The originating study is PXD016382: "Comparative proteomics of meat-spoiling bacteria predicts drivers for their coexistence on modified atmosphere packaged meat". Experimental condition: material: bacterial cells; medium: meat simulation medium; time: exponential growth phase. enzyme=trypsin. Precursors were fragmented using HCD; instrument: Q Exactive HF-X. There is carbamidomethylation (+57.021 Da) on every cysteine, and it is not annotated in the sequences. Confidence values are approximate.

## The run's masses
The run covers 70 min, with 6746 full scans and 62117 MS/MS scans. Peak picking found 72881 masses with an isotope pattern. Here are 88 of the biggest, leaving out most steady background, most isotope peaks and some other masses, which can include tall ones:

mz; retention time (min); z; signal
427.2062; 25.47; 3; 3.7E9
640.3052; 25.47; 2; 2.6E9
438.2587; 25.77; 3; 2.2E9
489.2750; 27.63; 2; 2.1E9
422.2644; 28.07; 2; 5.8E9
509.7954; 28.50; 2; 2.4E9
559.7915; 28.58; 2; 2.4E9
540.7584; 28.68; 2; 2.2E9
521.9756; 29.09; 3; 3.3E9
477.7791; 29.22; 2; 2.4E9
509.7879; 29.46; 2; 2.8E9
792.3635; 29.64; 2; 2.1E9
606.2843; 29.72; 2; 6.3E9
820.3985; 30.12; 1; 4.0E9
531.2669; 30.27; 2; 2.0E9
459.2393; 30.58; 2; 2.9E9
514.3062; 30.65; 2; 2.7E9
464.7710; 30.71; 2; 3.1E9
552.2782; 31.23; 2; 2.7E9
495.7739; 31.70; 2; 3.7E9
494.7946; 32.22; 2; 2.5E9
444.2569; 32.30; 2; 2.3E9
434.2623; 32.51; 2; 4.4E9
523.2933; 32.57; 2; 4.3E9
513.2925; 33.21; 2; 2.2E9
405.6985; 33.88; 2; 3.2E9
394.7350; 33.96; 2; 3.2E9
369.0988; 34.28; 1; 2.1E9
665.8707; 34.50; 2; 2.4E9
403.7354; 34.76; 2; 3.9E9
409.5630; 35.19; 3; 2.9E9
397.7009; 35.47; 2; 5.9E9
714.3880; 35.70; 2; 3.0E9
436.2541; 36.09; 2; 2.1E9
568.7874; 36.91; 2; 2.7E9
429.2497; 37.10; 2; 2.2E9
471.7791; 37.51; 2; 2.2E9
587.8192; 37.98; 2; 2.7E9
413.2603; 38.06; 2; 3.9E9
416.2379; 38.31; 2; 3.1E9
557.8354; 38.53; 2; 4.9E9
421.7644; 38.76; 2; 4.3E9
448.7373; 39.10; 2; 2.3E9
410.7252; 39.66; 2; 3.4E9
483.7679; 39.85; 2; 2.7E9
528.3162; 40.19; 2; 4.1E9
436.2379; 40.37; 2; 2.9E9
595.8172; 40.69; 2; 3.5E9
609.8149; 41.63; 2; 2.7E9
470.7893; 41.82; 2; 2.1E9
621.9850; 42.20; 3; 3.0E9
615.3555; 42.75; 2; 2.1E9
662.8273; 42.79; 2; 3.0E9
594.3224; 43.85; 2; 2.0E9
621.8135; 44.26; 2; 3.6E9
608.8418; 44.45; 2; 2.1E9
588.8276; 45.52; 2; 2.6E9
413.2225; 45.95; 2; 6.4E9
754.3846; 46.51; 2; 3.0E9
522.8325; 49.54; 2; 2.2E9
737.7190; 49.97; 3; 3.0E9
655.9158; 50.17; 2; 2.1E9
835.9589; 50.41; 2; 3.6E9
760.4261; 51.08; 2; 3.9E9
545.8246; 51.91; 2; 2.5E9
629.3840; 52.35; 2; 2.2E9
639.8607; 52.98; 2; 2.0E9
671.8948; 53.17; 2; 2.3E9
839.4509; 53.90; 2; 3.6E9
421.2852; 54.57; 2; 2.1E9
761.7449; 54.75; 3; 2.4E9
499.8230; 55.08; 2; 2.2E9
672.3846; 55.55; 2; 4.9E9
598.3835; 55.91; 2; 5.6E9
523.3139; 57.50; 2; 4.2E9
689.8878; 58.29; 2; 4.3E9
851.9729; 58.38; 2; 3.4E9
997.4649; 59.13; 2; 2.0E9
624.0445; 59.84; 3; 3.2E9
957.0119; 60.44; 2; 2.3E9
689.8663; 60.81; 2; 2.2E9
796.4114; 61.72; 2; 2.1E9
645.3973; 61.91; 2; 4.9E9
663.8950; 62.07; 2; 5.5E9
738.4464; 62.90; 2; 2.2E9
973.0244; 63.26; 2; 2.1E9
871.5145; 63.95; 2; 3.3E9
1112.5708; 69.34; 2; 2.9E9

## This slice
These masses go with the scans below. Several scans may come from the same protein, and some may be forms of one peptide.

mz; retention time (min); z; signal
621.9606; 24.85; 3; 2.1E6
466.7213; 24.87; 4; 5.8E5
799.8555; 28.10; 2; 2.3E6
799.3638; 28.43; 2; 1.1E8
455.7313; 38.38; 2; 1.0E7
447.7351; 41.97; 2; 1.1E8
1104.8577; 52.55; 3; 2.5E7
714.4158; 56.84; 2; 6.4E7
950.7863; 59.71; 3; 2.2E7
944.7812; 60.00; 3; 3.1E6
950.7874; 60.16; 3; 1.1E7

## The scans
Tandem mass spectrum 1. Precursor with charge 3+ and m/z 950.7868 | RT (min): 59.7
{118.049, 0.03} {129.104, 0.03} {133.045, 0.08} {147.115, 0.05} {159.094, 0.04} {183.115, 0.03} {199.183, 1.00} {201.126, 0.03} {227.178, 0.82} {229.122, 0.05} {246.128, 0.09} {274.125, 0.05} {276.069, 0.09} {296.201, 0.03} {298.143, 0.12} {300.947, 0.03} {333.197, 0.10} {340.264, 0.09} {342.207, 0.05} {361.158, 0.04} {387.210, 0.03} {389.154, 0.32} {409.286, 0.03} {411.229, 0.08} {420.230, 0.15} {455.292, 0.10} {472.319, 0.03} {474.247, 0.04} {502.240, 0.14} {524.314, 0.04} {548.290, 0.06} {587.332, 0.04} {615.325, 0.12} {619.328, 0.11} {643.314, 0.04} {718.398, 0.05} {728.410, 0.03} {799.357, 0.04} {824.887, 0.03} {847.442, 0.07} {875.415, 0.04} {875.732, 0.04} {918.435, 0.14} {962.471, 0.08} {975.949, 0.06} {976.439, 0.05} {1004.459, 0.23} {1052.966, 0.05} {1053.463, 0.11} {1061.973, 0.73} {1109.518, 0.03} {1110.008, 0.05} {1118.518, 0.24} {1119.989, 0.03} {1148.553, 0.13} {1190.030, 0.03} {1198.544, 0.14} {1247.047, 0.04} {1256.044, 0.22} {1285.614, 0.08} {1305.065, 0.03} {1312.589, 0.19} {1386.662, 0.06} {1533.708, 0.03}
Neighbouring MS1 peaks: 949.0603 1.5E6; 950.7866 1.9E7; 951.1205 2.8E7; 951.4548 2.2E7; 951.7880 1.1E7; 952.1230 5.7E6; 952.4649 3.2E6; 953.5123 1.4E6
What each peak is:
147.115 → y1
333.197 → y2
420.230 → y3
548.290 → y4
619.328 → y5
718.398 → y6
847.442 → y7
962.471 → y8
1148.553 → y9
1285.614 → y10
643.314 → y10²⁺
1386.662 → y11
918.435 → y15²⁺
975.949 → y16²⁺
1004.459 → y17²⁺
1061.973 → y18²⁺
1118.518 → y19²⁺
1256.044 → y21²⁺
1312.589 → y22²⁺
227.178 → b2
340.264 → b3
455.292 → b4
615.325 → b5
728.410 → b6
129.104 → y1-H2O
1052.966 → y18-H2O²⁺
1053.463 → y18-NH3²⁺
1109.518 → y19-H2O²⁺
1110.008 → y19-NH3²⁺
1247.047 → y21-H2O²⁺
199.183 → a2
587.332 → a5
201.126 → int. LD-CO
229.122 → int. LD
274.125 → int. CL
276.069 → int. DC
342.207 → int. ILD
389.154 → int. LDC
502.240 → int. ILDC
133.045 → C(cam) immonium
159.094 → W immonium
Putative IDs:
1. LILDCLN[+0.9840]GDSTNFTHWDEVAQSWK, firm, 98%
Protein: Glucose-6-phosphate 1-dehydrogenase (zwf, A0A2R8A1H6)

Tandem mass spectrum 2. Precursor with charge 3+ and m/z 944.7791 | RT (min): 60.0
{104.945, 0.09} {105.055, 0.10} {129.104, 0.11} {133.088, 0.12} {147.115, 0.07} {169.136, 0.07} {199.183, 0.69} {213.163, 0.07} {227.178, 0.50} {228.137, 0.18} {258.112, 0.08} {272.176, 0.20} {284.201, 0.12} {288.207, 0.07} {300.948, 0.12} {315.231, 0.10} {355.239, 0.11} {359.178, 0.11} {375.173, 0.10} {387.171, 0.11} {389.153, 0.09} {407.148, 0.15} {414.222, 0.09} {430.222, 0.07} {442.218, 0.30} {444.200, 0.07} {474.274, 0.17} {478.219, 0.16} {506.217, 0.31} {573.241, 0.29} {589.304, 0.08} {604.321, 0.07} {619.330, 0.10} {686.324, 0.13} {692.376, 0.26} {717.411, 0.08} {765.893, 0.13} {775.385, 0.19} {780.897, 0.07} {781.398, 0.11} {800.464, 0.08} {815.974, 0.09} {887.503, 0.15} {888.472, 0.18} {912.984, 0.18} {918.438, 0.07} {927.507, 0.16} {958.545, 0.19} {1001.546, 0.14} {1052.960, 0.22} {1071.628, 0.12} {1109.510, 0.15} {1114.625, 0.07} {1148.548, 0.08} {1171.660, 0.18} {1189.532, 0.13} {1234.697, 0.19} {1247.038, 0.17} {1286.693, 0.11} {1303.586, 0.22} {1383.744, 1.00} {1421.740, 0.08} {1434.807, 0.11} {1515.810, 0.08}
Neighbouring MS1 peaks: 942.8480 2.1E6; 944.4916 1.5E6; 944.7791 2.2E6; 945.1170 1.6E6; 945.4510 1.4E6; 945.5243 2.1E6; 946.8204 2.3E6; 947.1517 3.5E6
What each peak is:
147.115 → y1
619.330 → y5
1148.548 → y9
918.438 → y15²⁺
1052.960 → y18²⁺
1109.510 → y19²⁺
1189.532 → y20²⁺
1247.038 → y21²⁺
1303.586 → y22²⁺
227.178 → b2
129.104 → y1-H2O
199.183 → a2
389.153 → int. LDC
Putative IDs:
1. LILDCLN[-17.0265]GDSTNFTHWDEVAQSWK, speculative, 35%
Protein: Glucose-6-phosphate 1-dehydrogenase (zwf, A0A2R8A1H6), if the peptide is right

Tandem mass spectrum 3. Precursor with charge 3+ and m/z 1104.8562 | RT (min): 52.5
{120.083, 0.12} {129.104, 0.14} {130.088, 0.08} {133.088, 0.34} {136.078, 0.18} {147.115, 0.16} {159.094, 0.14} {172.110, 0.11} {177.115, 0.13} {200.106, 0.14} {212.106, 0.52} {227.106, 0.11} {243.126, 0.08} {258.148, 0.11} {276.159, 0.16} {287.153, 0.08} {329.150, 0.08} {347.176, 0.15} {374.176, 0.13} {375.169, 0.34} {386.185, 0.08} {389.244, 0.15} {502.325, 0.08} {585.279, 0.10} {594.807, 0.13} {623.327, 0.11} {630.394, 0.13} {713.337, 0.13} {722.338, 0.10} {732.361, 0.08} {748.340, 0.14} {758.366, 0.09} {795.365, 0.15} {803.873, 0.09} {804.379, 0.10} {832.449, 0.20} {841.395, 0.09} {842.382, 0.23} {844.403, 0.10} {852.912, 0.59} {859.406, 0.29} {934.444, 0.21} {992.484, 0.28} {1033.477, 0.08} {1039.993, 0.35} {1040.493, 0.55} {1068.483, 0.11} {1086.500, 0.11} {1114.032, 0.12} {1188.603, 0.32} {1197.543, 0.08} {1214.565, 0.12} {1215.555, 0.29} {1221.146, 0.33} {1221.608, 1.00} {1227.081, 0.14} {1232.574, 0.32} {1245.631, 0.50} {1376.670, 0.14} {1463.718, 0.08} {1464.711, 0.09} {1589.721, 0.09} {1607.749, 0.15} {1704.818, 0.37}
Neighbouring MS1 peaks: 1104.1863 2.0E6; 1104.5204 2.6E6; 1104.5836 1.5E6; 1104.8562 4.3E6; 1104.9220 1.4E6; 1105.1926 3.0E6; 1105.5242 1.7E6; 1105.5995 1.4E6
What each peak is:
147.115 → y1
276.159 → y2
389.244 → y3
502.325 → y4
630.394 → y5
832.449 → y7
992.484 → y8
1188.603 → y10
594.807 → y10²⁺
1245.631 → y11
1376.670 → y12
1463.718 → y13
732.361 → y13²⁺
1607.749 → y15
804.379 → y15²⁺
1704.818 → y16
852.912 → y16²⁺
934.444 → y17²⁺
1039.993 → y19²⁺
200.106 → b2
386.185 → b3
859.406 → b7
1232.574 → b10
722.338 → b12²⁺
803.873 → b13²⁺
129.104 → y1-H2O
130.088 → y1-NH3
258.148 → y2-H2O
844.403 → y16-NH3²⁺
841.395 → b7-H2O
842.382 → b7-NH3
1068.483 → b9-NH3
1214.565 → b10-H2O
1215.555 → b10-NH3
713.337 → b12-H2O²⁺
1589.721 → b13-NH3
795.365 → b13-NH3²⁺
172.110 → a2
212.106 → int. PN
227.106 → int. PE
329.150 → int. PSGS
374.176 → int. PEF
375.169 → int. PNY
748.340 → int. PEFPNY
120.083 → F immonium
136.078 → Y immonium
159.094 → W immonium
1040.493 → y19²⁺ isotope
1464.711 → y13 isotope
Putative IDs:
1. QAWDKETPEFPNYPSGSMGPVCSDQLLEK as its M+2 isotope, firm, 99%
Protein: Glucose-6-phosphate 1-dehydrogenase (zwf, A0A2R8A1H6)

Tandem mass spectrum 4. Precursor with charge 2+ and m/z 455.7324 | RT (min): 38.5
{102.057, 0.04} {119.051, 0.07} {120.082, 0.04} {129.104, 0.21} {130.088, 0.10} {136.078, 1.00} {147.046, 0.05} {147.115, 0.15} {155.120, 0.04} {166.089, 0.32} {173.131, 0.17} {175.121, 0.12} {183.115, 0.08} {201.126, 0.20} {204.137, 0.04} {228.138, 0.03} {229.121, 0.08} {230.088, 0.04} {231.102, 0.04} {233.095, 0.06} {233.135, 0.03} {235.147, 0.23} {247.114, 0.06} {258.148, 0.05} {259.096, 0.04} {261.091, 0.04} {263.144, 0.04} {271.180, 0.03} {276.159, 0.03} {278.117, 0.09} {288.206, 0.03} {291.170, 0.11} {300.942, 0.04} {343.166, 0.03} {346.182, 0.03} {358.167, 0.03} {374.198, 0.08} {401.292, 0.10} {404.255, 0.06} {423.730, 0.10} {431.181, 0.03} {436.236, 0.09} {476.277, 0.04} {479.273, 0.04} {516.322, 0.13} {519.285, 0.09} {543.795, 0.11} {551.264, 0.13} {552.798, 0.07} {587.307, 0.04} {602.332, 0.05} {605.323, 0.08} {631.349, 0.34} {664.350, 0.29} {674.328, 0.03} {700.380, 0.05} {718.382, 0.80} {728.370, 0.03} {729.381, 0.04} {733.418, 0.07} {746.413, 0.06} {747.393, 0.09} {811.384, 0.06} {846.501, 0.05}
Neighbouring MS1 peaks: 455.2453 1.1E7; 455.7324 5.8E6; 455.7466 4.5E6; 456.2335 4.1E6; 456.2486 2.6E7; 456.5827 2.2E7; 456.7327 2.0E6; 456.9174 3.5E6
What each peak is:
175.121 → y1
436.236 → y3
551.264 → y4
664.350 → y5
811.384 → y6
247.114 → b2
747.393 → y6-CH4SO
183.115 → b2-CH4SO
423.730 → p-CH4SO²⁺
120.082 → F immonium
Putative IDs:
1. VM[+15.9949]IDNFR, good, 90%
Protein: Glucose-6-phosphate 1-dehydrogenase (zwf, A0A2R8A1H6)
Probable co-eluting peptide: YNIDISGK (2+), giving y1 147.115, y2 204.137, b2 278.117, y3 291.170, y4 404.255, y5 519.285, y7 746.413

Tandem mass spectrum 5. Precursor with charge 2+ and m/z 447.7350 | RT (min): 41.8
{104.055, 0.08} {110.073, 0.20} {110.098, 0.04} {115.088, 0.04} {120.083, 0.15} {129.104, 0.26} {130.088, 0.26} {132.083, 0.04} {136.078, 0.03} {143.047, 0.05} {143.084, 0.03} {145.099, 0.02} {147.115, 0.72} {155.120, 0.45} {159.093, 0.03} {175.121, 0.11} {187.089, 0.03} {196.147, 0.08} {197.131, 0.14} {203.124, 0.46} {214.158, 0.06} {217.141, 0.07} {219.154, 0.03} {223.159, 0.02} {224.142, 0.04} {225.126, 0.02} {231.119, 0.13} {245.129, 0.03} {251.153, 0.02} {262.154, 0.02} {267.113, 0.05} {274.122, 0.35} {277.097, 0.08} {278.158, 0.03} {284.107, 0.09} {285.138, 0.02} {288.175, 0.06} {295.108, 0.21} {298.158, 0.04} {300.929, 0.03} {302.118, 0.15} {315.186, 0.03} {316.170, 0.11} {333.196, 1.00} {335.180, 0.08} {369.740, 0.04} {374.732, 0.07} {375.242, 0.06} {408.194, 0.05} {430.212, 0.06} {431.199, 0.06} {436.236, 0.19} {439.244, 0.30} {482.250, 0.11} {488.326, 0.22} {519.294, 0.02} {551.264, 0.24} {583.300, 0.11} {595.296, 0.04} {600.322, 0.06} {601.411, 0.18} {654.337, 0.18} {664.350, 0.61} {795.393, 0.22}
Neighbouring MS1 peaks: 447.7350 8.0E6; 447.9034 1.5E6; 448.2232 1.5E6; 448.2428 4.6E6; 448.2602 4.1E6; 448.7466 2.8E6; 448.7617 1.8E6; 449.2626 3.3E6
Compared with scan 4, the neutral mass is about 15.99 Da lighter. Shared peaks include scan 4's y1, y3, y4 and y5. Moved by the same mass: that scan's b2 to 231.119, y6 to 795.393.
What each peak is:
175.121 → y1
436.236 → y3
551.264 → y4
664.350 → y5
795.393 → y6
231.119 → b2
203.124 → a2
104.055 → M immonium
120.083 → F immonium
Putative IDs:
1. VMIDNFR, firm, 99%
Protein: Glucose-6-phosphate 1-dehydrogenase (zwf, A0A2R8A1H6)

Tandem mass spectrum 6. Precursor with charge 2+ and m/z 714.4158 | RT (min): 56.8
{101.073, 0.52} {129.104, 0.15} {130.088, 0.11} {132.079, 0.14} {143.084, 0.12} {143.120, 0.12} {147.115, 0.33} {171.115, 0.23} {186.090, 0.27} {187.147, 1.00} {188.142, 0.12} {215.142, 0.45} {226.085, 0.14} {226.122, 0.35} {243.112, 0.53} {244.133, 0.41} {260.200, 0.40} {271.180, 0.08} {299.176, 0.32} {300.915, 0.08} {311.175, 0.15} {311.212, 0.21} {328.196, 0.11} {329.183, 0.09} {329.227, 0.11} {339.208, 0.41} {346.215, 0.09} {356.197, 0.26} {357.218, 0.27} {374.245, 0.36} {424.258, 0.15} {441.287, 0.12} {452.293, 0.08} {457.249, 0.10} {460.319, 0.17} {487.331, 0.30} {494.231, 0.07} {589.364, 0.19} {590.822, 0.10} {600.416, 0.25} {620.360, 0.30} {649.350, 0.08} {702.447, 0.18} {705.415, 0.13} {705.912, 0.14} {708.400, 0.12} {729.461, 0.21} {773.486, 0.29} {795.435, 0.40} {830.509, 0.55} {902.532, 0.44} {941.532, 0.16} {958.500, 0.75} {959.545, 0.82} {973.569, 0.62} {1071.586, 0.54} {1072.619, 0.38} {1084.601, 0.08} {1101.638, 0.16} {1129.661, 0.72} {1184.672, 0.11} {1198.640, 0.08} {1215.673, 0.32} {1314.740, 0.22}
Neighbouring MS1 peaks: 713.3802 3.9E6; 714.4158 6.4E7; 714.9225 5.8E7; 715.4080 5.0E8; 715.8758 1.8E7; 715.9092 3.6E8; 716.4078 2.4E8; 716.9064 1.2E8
What each peak is:
147.115 → y1
260.200 → y2
374.245 → y3
487.331 → y4
600.416 → y5
729.461 → y6
830.509 → y7
959.545 → y8
1129.661 → y10
1314.740 → y12
171.115 → b2
299.176 → b3
356.197 → b4
129.104 → y1-H2O
130.088 → y1-NH3
357.218 → y3-NH3
620.360 → y11-H2O²⁺
143.120 → a2
271.180 → a3
705.415 → p-H2O²⁺
243.112 → int. GQG
101.073 → Q immonium
705.912 → p-H2O²⁺ isotope
Putative IDs:
1. IGQGLETELLNLK, firm, 99%
Protein: Glucose-6-phosphate 1-dehydrogenase (zwf, A0A2R8A1H6)
Probable co-eluting peptide: TLNQAEALESILK (2+), giving b2 215.142, b4 457.249, y4 460.319, y5 589.364, y6 702.447, y7 773.486, y8 902.532, y9 973.569, y11 1215.673

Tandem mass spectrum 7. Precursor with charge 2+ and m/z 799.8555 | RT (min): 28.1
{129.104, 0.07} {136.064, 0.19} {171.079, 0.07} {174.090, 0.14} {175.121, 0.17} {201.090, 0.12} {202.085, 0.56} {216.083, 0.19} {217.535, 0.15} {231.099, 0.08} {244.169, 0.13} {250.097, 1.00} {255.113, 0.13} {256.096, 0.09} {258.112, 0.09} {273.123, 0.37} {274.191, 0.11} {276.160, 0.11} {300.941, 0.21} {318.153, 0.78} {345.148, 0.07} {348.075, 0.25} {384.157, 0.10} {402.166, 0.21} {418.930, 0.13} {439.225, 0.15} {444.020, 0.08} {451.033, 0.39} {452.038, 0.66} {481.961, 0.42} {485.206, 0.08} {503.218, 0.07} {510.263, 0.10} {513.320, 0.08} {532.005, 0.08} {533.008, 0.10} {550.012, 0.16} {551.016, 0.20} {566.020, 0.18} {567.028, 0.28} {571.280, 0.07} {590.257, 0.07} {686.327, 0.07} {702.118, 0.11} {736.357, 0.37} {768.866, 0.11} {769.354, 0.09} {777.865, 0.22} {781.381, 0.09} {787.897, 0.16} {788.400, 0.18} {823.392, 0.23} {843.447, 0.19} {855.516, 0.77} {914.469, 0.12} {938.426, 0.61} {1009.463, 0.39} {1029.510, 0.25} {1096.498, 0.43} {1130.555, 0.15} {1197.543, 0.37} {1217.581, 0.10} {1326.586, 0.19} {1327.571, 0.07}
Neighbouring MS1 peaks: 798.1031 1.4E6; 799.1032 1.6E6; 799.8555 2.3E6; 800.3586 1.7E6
What each peak is:
276.160 → y2
439.225 → y3
510.263 → y4
736.357 → y6
823.392 → y7
938.426 → y8
1009.463 → y9
1096.498 → y10
1197.543 → y11
1326.586 → y12
202.085 → b2
273.123 → b3
402.166 → b4
503.218 → b5
590.257 → b6
129.104 → y1-H2O
255.113 → b3-H2O
256.096 → b3-NH3
384.157 → b4-H2O
485.206 → b5-H2O
174.090 → a2
Putative IDs:
1. NSAETSAN[+0.9840]SPEAYEK, firm, 99%
Protein: Glucose-6-phosphate 1-dehydrogenase (zwf, A0A2R8A1H6)

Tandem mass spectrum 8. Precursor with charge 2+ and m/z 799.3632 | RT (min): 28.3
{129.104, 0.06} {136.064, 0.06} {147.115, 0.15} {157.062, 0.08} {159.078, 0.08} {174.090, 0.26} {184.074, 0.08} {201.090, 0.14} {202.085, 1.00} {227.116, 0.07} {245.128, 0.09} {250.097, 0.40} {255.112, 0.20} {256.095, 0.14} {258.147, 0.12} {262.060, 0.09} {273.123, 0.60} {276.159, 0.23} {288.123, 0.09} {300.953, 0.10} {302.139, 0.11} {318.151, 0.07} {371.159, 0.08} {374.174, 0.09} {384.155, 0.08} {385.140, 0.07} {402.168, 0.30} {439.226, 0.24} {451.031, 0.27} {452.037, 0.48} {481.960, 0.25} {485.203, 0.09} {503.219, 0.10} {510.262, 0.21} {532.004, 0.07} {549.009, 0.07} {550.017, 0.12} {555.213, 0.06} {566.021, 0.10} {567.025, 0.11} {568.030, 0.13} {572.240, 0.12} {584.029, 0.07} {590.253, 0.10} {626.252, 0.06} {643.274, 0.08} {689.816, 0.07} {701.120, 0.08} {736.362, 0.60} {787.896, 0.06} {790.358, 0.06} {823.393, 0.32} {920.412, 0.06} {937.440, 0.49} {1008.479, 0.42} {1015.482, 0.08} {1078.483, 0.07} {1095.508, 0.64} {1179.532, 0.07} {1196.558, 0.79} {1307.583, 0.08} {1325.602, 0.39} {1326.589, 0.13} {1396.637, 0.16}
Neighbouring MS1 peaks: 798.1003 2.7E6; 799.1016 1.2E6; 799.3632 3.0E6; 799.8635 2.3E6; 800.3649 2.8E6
Relative to scan 7, the neutral mass is about 0.98 Da lighter. Recurring here: that scan's b4, b5, b6, y2, y3, y4, y6 and y7. Moved by the same mass: scan 7's y8 to 937.440, y9 to 1008.479, y10 to 1095.508, y11 to 1196.558, y12 to 1325.602.
What each peak is:
147.115 → y1
276.159 → y2
439.226 → y3
510.262 → y4
736.362 → y6
823.393 → y7
937.440 → y8
1008.479 → y9
1095.508 → y10
1196.558 → y11
1325.602 → y12
1396.637 → y13
202.085 → b2
273.123 → b3
402.168 → b4
503.219 → b5
590.253 → b6
129.104 → y1-H2O
258.147 → y2-H2O
920.412 → y8-NH3
1078.483 → y10-NH3
1179.532 → y11-NH3
1307.583 → y12-H2O
689.816 → y13-H2O²⁺
184.074 → b2-H2O
255.112 → b3-H2O
256.095 → b3-NH3
384.155 → b4-H2O
385.140 → b4-NH3
485.203 → b5-H2O
572.240 → b6-H2O
643.274 → b7-H2O
174.090 → a2
245.128 → a3
374.174 → a4
790.358 → p-H2O²⁺
159.078 → int. SA
201.090 → int. AE
288.123 → int. SAE
302.139 → int. AET
Putative IDs:
1. NSAETSANSPEAYEK, firm, 99%
Protein: Glucose-6-phosphate 1-dehydrogenase (zwf, A0A2R8A1H6)

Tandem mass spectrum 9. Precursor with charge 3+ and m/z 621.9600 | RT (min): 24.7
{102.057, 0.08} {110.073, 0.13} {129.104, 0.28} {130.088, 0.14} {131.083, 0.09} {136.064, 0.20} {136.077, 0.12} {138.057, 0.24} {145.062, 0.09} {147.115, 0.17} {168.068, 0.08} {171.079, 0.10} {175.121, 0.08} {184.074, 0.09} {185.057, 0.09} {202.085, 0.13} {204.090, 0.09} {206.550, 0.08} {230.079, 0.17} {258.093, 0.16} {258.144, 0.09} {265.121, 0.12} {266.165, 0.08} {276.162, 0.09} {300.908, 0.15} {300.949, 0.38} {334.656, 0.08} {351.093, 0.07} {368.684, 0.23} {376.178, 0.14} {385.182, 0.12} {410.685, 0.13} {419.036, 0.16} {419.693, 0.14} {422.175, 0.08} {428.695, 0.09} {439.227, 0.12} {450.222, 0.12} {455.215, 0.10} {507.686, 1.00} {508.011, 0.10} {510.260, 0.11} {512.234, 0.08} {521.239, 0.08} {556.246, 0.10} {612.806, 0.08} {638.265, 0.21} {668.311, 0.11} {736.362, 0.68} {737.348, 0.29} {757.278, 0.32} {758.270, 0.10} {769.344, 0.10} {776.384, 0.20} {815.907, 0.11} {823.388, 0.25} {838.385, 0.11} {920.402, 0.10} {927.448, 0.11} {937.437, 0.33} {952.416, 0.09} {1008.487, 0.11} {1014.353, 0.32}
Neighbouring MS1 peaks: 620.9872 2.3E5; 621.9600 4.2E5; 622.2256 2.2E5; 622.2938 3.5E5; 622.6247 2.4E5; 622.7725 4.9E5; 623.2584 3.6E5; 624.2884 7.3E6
Relative to scan 7, the neutral mass is about 265.16 Da heavier. Shared peaks include scan 7's y2, y3, y4, y6 and y7.
What each peak is:
147.115 → y1
276.162 → y2
439.227 → y3
510.260 → y4
736.362 → y6
368.684 → y6²⁺
823.388 → y7
937.437 → y8
1008.487 → y9
266.165 → b2
668.311 → b6
334.656 → b6²⁺
769.344 → b7
385.182 → b7²⁺
428.695 → b8²⁺
521.239 → b10²⁺
129.104 → y1-H2O
130.088 → y1-NH3
258.144 → y2-H2O
920.402 → y8-NH3
450.222 → b4-H2O
376.178 → b7-H2O²⁺
838.385 → b8-H2O
419.693 → b8-H2O²⁺
455.215 → b9-H2O²⁺
512.234 → b10-H2O²⁺
556.246 → b11-NH3²⁺
102.057 → E immonium
110.073 → H immonium
136.077 → Y immonium
Putative IDs:
1. HKN[+0.9840]SAETSANSPEAYEK, good, 95%
Protein: Glucose-6-phosphate 1-dehydrogenase (zwf, A0A2R8A1H6)

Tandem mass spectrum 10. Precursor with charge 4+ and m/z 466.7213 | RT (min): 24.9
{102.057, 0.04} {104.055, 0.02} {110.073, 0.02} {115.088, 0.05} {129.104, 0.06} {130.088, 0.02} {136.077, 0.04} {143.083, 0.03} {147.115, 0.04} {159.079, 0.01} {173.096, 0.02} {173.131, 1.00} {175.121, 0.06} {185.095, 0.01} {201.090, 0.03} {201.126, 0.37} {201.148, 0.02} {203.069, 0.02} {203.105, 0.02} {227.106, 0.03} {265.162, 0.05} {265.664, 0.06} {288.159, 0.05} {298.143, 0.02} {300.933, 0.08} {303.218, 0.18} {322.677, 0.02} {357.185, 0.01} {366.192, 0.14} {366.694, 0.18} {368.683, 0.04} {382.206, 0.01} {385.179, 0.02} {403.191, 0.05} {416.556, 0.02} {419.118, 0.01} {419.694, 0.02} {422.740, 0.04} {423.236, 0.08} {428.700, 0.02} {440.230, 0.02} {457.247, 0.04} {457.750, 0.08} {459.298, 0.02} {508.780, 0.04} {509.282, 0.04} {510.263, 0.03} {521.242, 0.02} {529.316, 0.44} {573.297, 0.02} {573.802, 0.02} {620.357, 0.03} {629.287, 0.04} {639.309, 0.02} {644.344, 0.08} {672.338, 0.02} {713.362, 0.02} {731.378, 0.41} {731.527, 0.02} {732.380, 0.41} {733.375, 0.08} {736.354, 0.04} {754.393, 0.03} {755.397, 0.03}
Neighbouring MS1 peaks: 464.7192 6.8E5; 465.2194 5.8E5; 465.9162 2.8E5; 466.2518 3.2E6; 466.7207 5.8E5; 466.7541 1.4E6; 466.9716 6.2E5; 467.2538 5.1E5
Same neutral mass as scan 9, in a different charge state and at about the same time. Shared peaks include scan 9's b7²⁺, b8²⁺, b10²⁺, y1, y4, y6 and y6²⁺.
What each peak is:
147.115 → y1
510.263 → y4
639.309 → y5
736.354 → y6
368.683 → y6²⁺
385.179 → b7²⁺
428.700 → b8²⁺
521.242 → b10²⁺
129.104 → y1-H2O
130.088 → y1-NH3
403.191 → y7-H2O²⁺
419.694 → b8-H2O²⁺
102.057 → E immonium
110.073 → H immonium
136.077 → Y immonium
Putative IDs:
1. HKN[+0.9840]SAETSANSPEAYEK, fair, 75%
Protein: Glucose-6-phosphate 1-dehydrogenase (zwf, A0A2R8A1H6), if the peptide is right

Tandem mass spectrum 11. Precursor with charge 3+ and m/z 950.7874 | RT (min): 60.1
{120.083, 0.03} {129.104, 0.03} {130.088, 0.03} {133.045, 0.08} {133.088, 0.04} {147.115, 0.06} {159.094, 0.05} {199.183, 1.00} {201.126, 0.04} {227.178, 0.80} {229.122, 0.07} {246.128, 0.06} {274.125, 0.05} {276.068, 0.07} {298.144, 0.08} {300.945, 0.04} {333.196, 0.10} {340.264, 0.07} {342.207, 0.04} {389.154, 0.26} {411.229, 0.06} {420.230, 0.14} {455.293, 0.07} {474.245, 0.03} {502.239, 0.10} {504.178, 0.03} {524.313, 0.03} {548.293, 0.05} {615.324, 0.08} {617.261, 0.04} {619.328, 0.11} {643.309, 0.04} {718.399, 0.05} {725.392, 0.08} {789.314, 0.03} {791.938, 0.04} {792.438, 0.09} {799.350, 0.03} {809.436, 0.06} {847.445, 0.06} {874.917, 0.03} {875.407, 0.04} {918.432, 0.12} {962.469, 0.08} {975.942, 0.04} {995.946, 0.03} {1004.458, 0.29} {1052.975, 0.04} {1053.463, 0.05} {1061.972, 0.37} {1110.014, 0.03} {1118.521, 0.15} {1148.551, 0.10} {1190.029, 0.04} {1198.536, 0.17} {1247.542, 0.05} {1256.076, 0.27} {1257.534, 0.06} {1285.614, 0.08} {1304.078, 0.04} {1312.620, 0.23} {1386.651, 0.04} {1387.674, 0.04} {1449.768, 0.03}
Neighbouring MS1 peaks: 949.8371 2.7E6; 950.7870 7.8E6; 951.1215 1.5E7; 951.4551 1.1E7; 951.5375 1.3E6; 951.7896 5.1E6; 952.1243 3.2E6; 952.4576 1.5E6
The same precursor as scan 1 and at about the same time. Shared peaks include scan 1's y10, y10²⁺, y11, y15²⁺, y16²⁺, y17²⁺, y18²⁺ and y19²⁺.
What each peak is:
147.115 → y1
333.196 → y2
420.230 → y3
548.293 → y4
619.328 → y5
718.399 → y6
847.445 → y7
962.469 → y8
1148.551 → y9
1285.614 → y10
643.309 → y10²⁺
1386.651 → y11
874.917 → y14²⁺
918.432 → y15²⁺
975.942 → y16²⁺
1004.458 → y17²⁺
1061.972 → y18²⁺
1118.521 → y19²⁺
1198.536 → y20²⁺
227.178 → b2
340.264 → b3
455.293 → b4
615.324 → b5
129.104 → y1-H2O
130.088 → y1-NH3
995.946 → y17-NH3²⁺
1052.975 → y18-H2O²⁺
1053.463 → y18-NH3²⁺
1190.029 → y20-NH3²⁺
1247.542 → y21-NH3²⁺
1304.078 → y22-NH3²⁺
199.183 → a2
201.126 → int. LD-CO
229.122 → int. LD
274.125 → int. CL
276.068 → int. DC
342.207 → int. ILD
389.154 → int. LDC
502.239 → int. ILDC
120.083 → F immonium
133.045 → C(cam) immonium
159.094 → W immonium
Putative IDs:
1. LILDCLN[+0.9840]GDSTNFTHWDEVAQSWK, firm, 99%
Protein: Glucose-6-phosphate 1-dehydrogenase (zwf, A0A2R8A1H6)

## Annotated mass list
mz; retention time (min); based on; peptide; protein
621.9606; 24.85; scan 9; HKN[+0.9840]SAETSANSPEAYEK; zwf
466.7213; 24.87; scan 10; HKN[+0.9840]SAETSANSPEAYEK (uncertain); zwf, if the peptide is right
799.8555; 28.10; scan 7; NSAETSAN[+0.9840]SPEAYEK; zwf
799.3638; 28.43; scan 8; NSAETSANSPEAYEK; zwf
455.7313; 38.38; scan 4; VM[+15.9949]IDNFR; zwf
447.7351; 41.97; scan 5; VMIDNFR; zwf
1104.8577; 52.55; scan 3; QAWDKETPEFPNYPSGSMGPVCSDQLLEK as its M+2 isotope; zwf
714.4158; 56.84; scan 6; IGQGLETELLNLK; zwf
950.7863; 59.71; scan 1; LILDCLN[+0.9840]GDSTNFTHWDEVAQSWK; zwf
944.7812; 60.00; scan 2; LILDCLN[-17.0265]GDSTNFTHWDEVAQSWK (only a guess); zwf, if the peptide is right
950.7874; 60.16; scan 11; LILDCLN[+0.9840]GDSTNFTHWDEVAQSWK; zwf

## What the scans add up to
- Scans 1, 3, 4, 5, 6, 7, 8, 9 and 11: 6 peptides of Glucose-6-phosphate 1-dehydrogenase (zwf, A0A2R8A1H6). These scans cover residues 323-329, 394-447 and 454-482 of its 494 residues. Scans 2 and 10 may belong here too.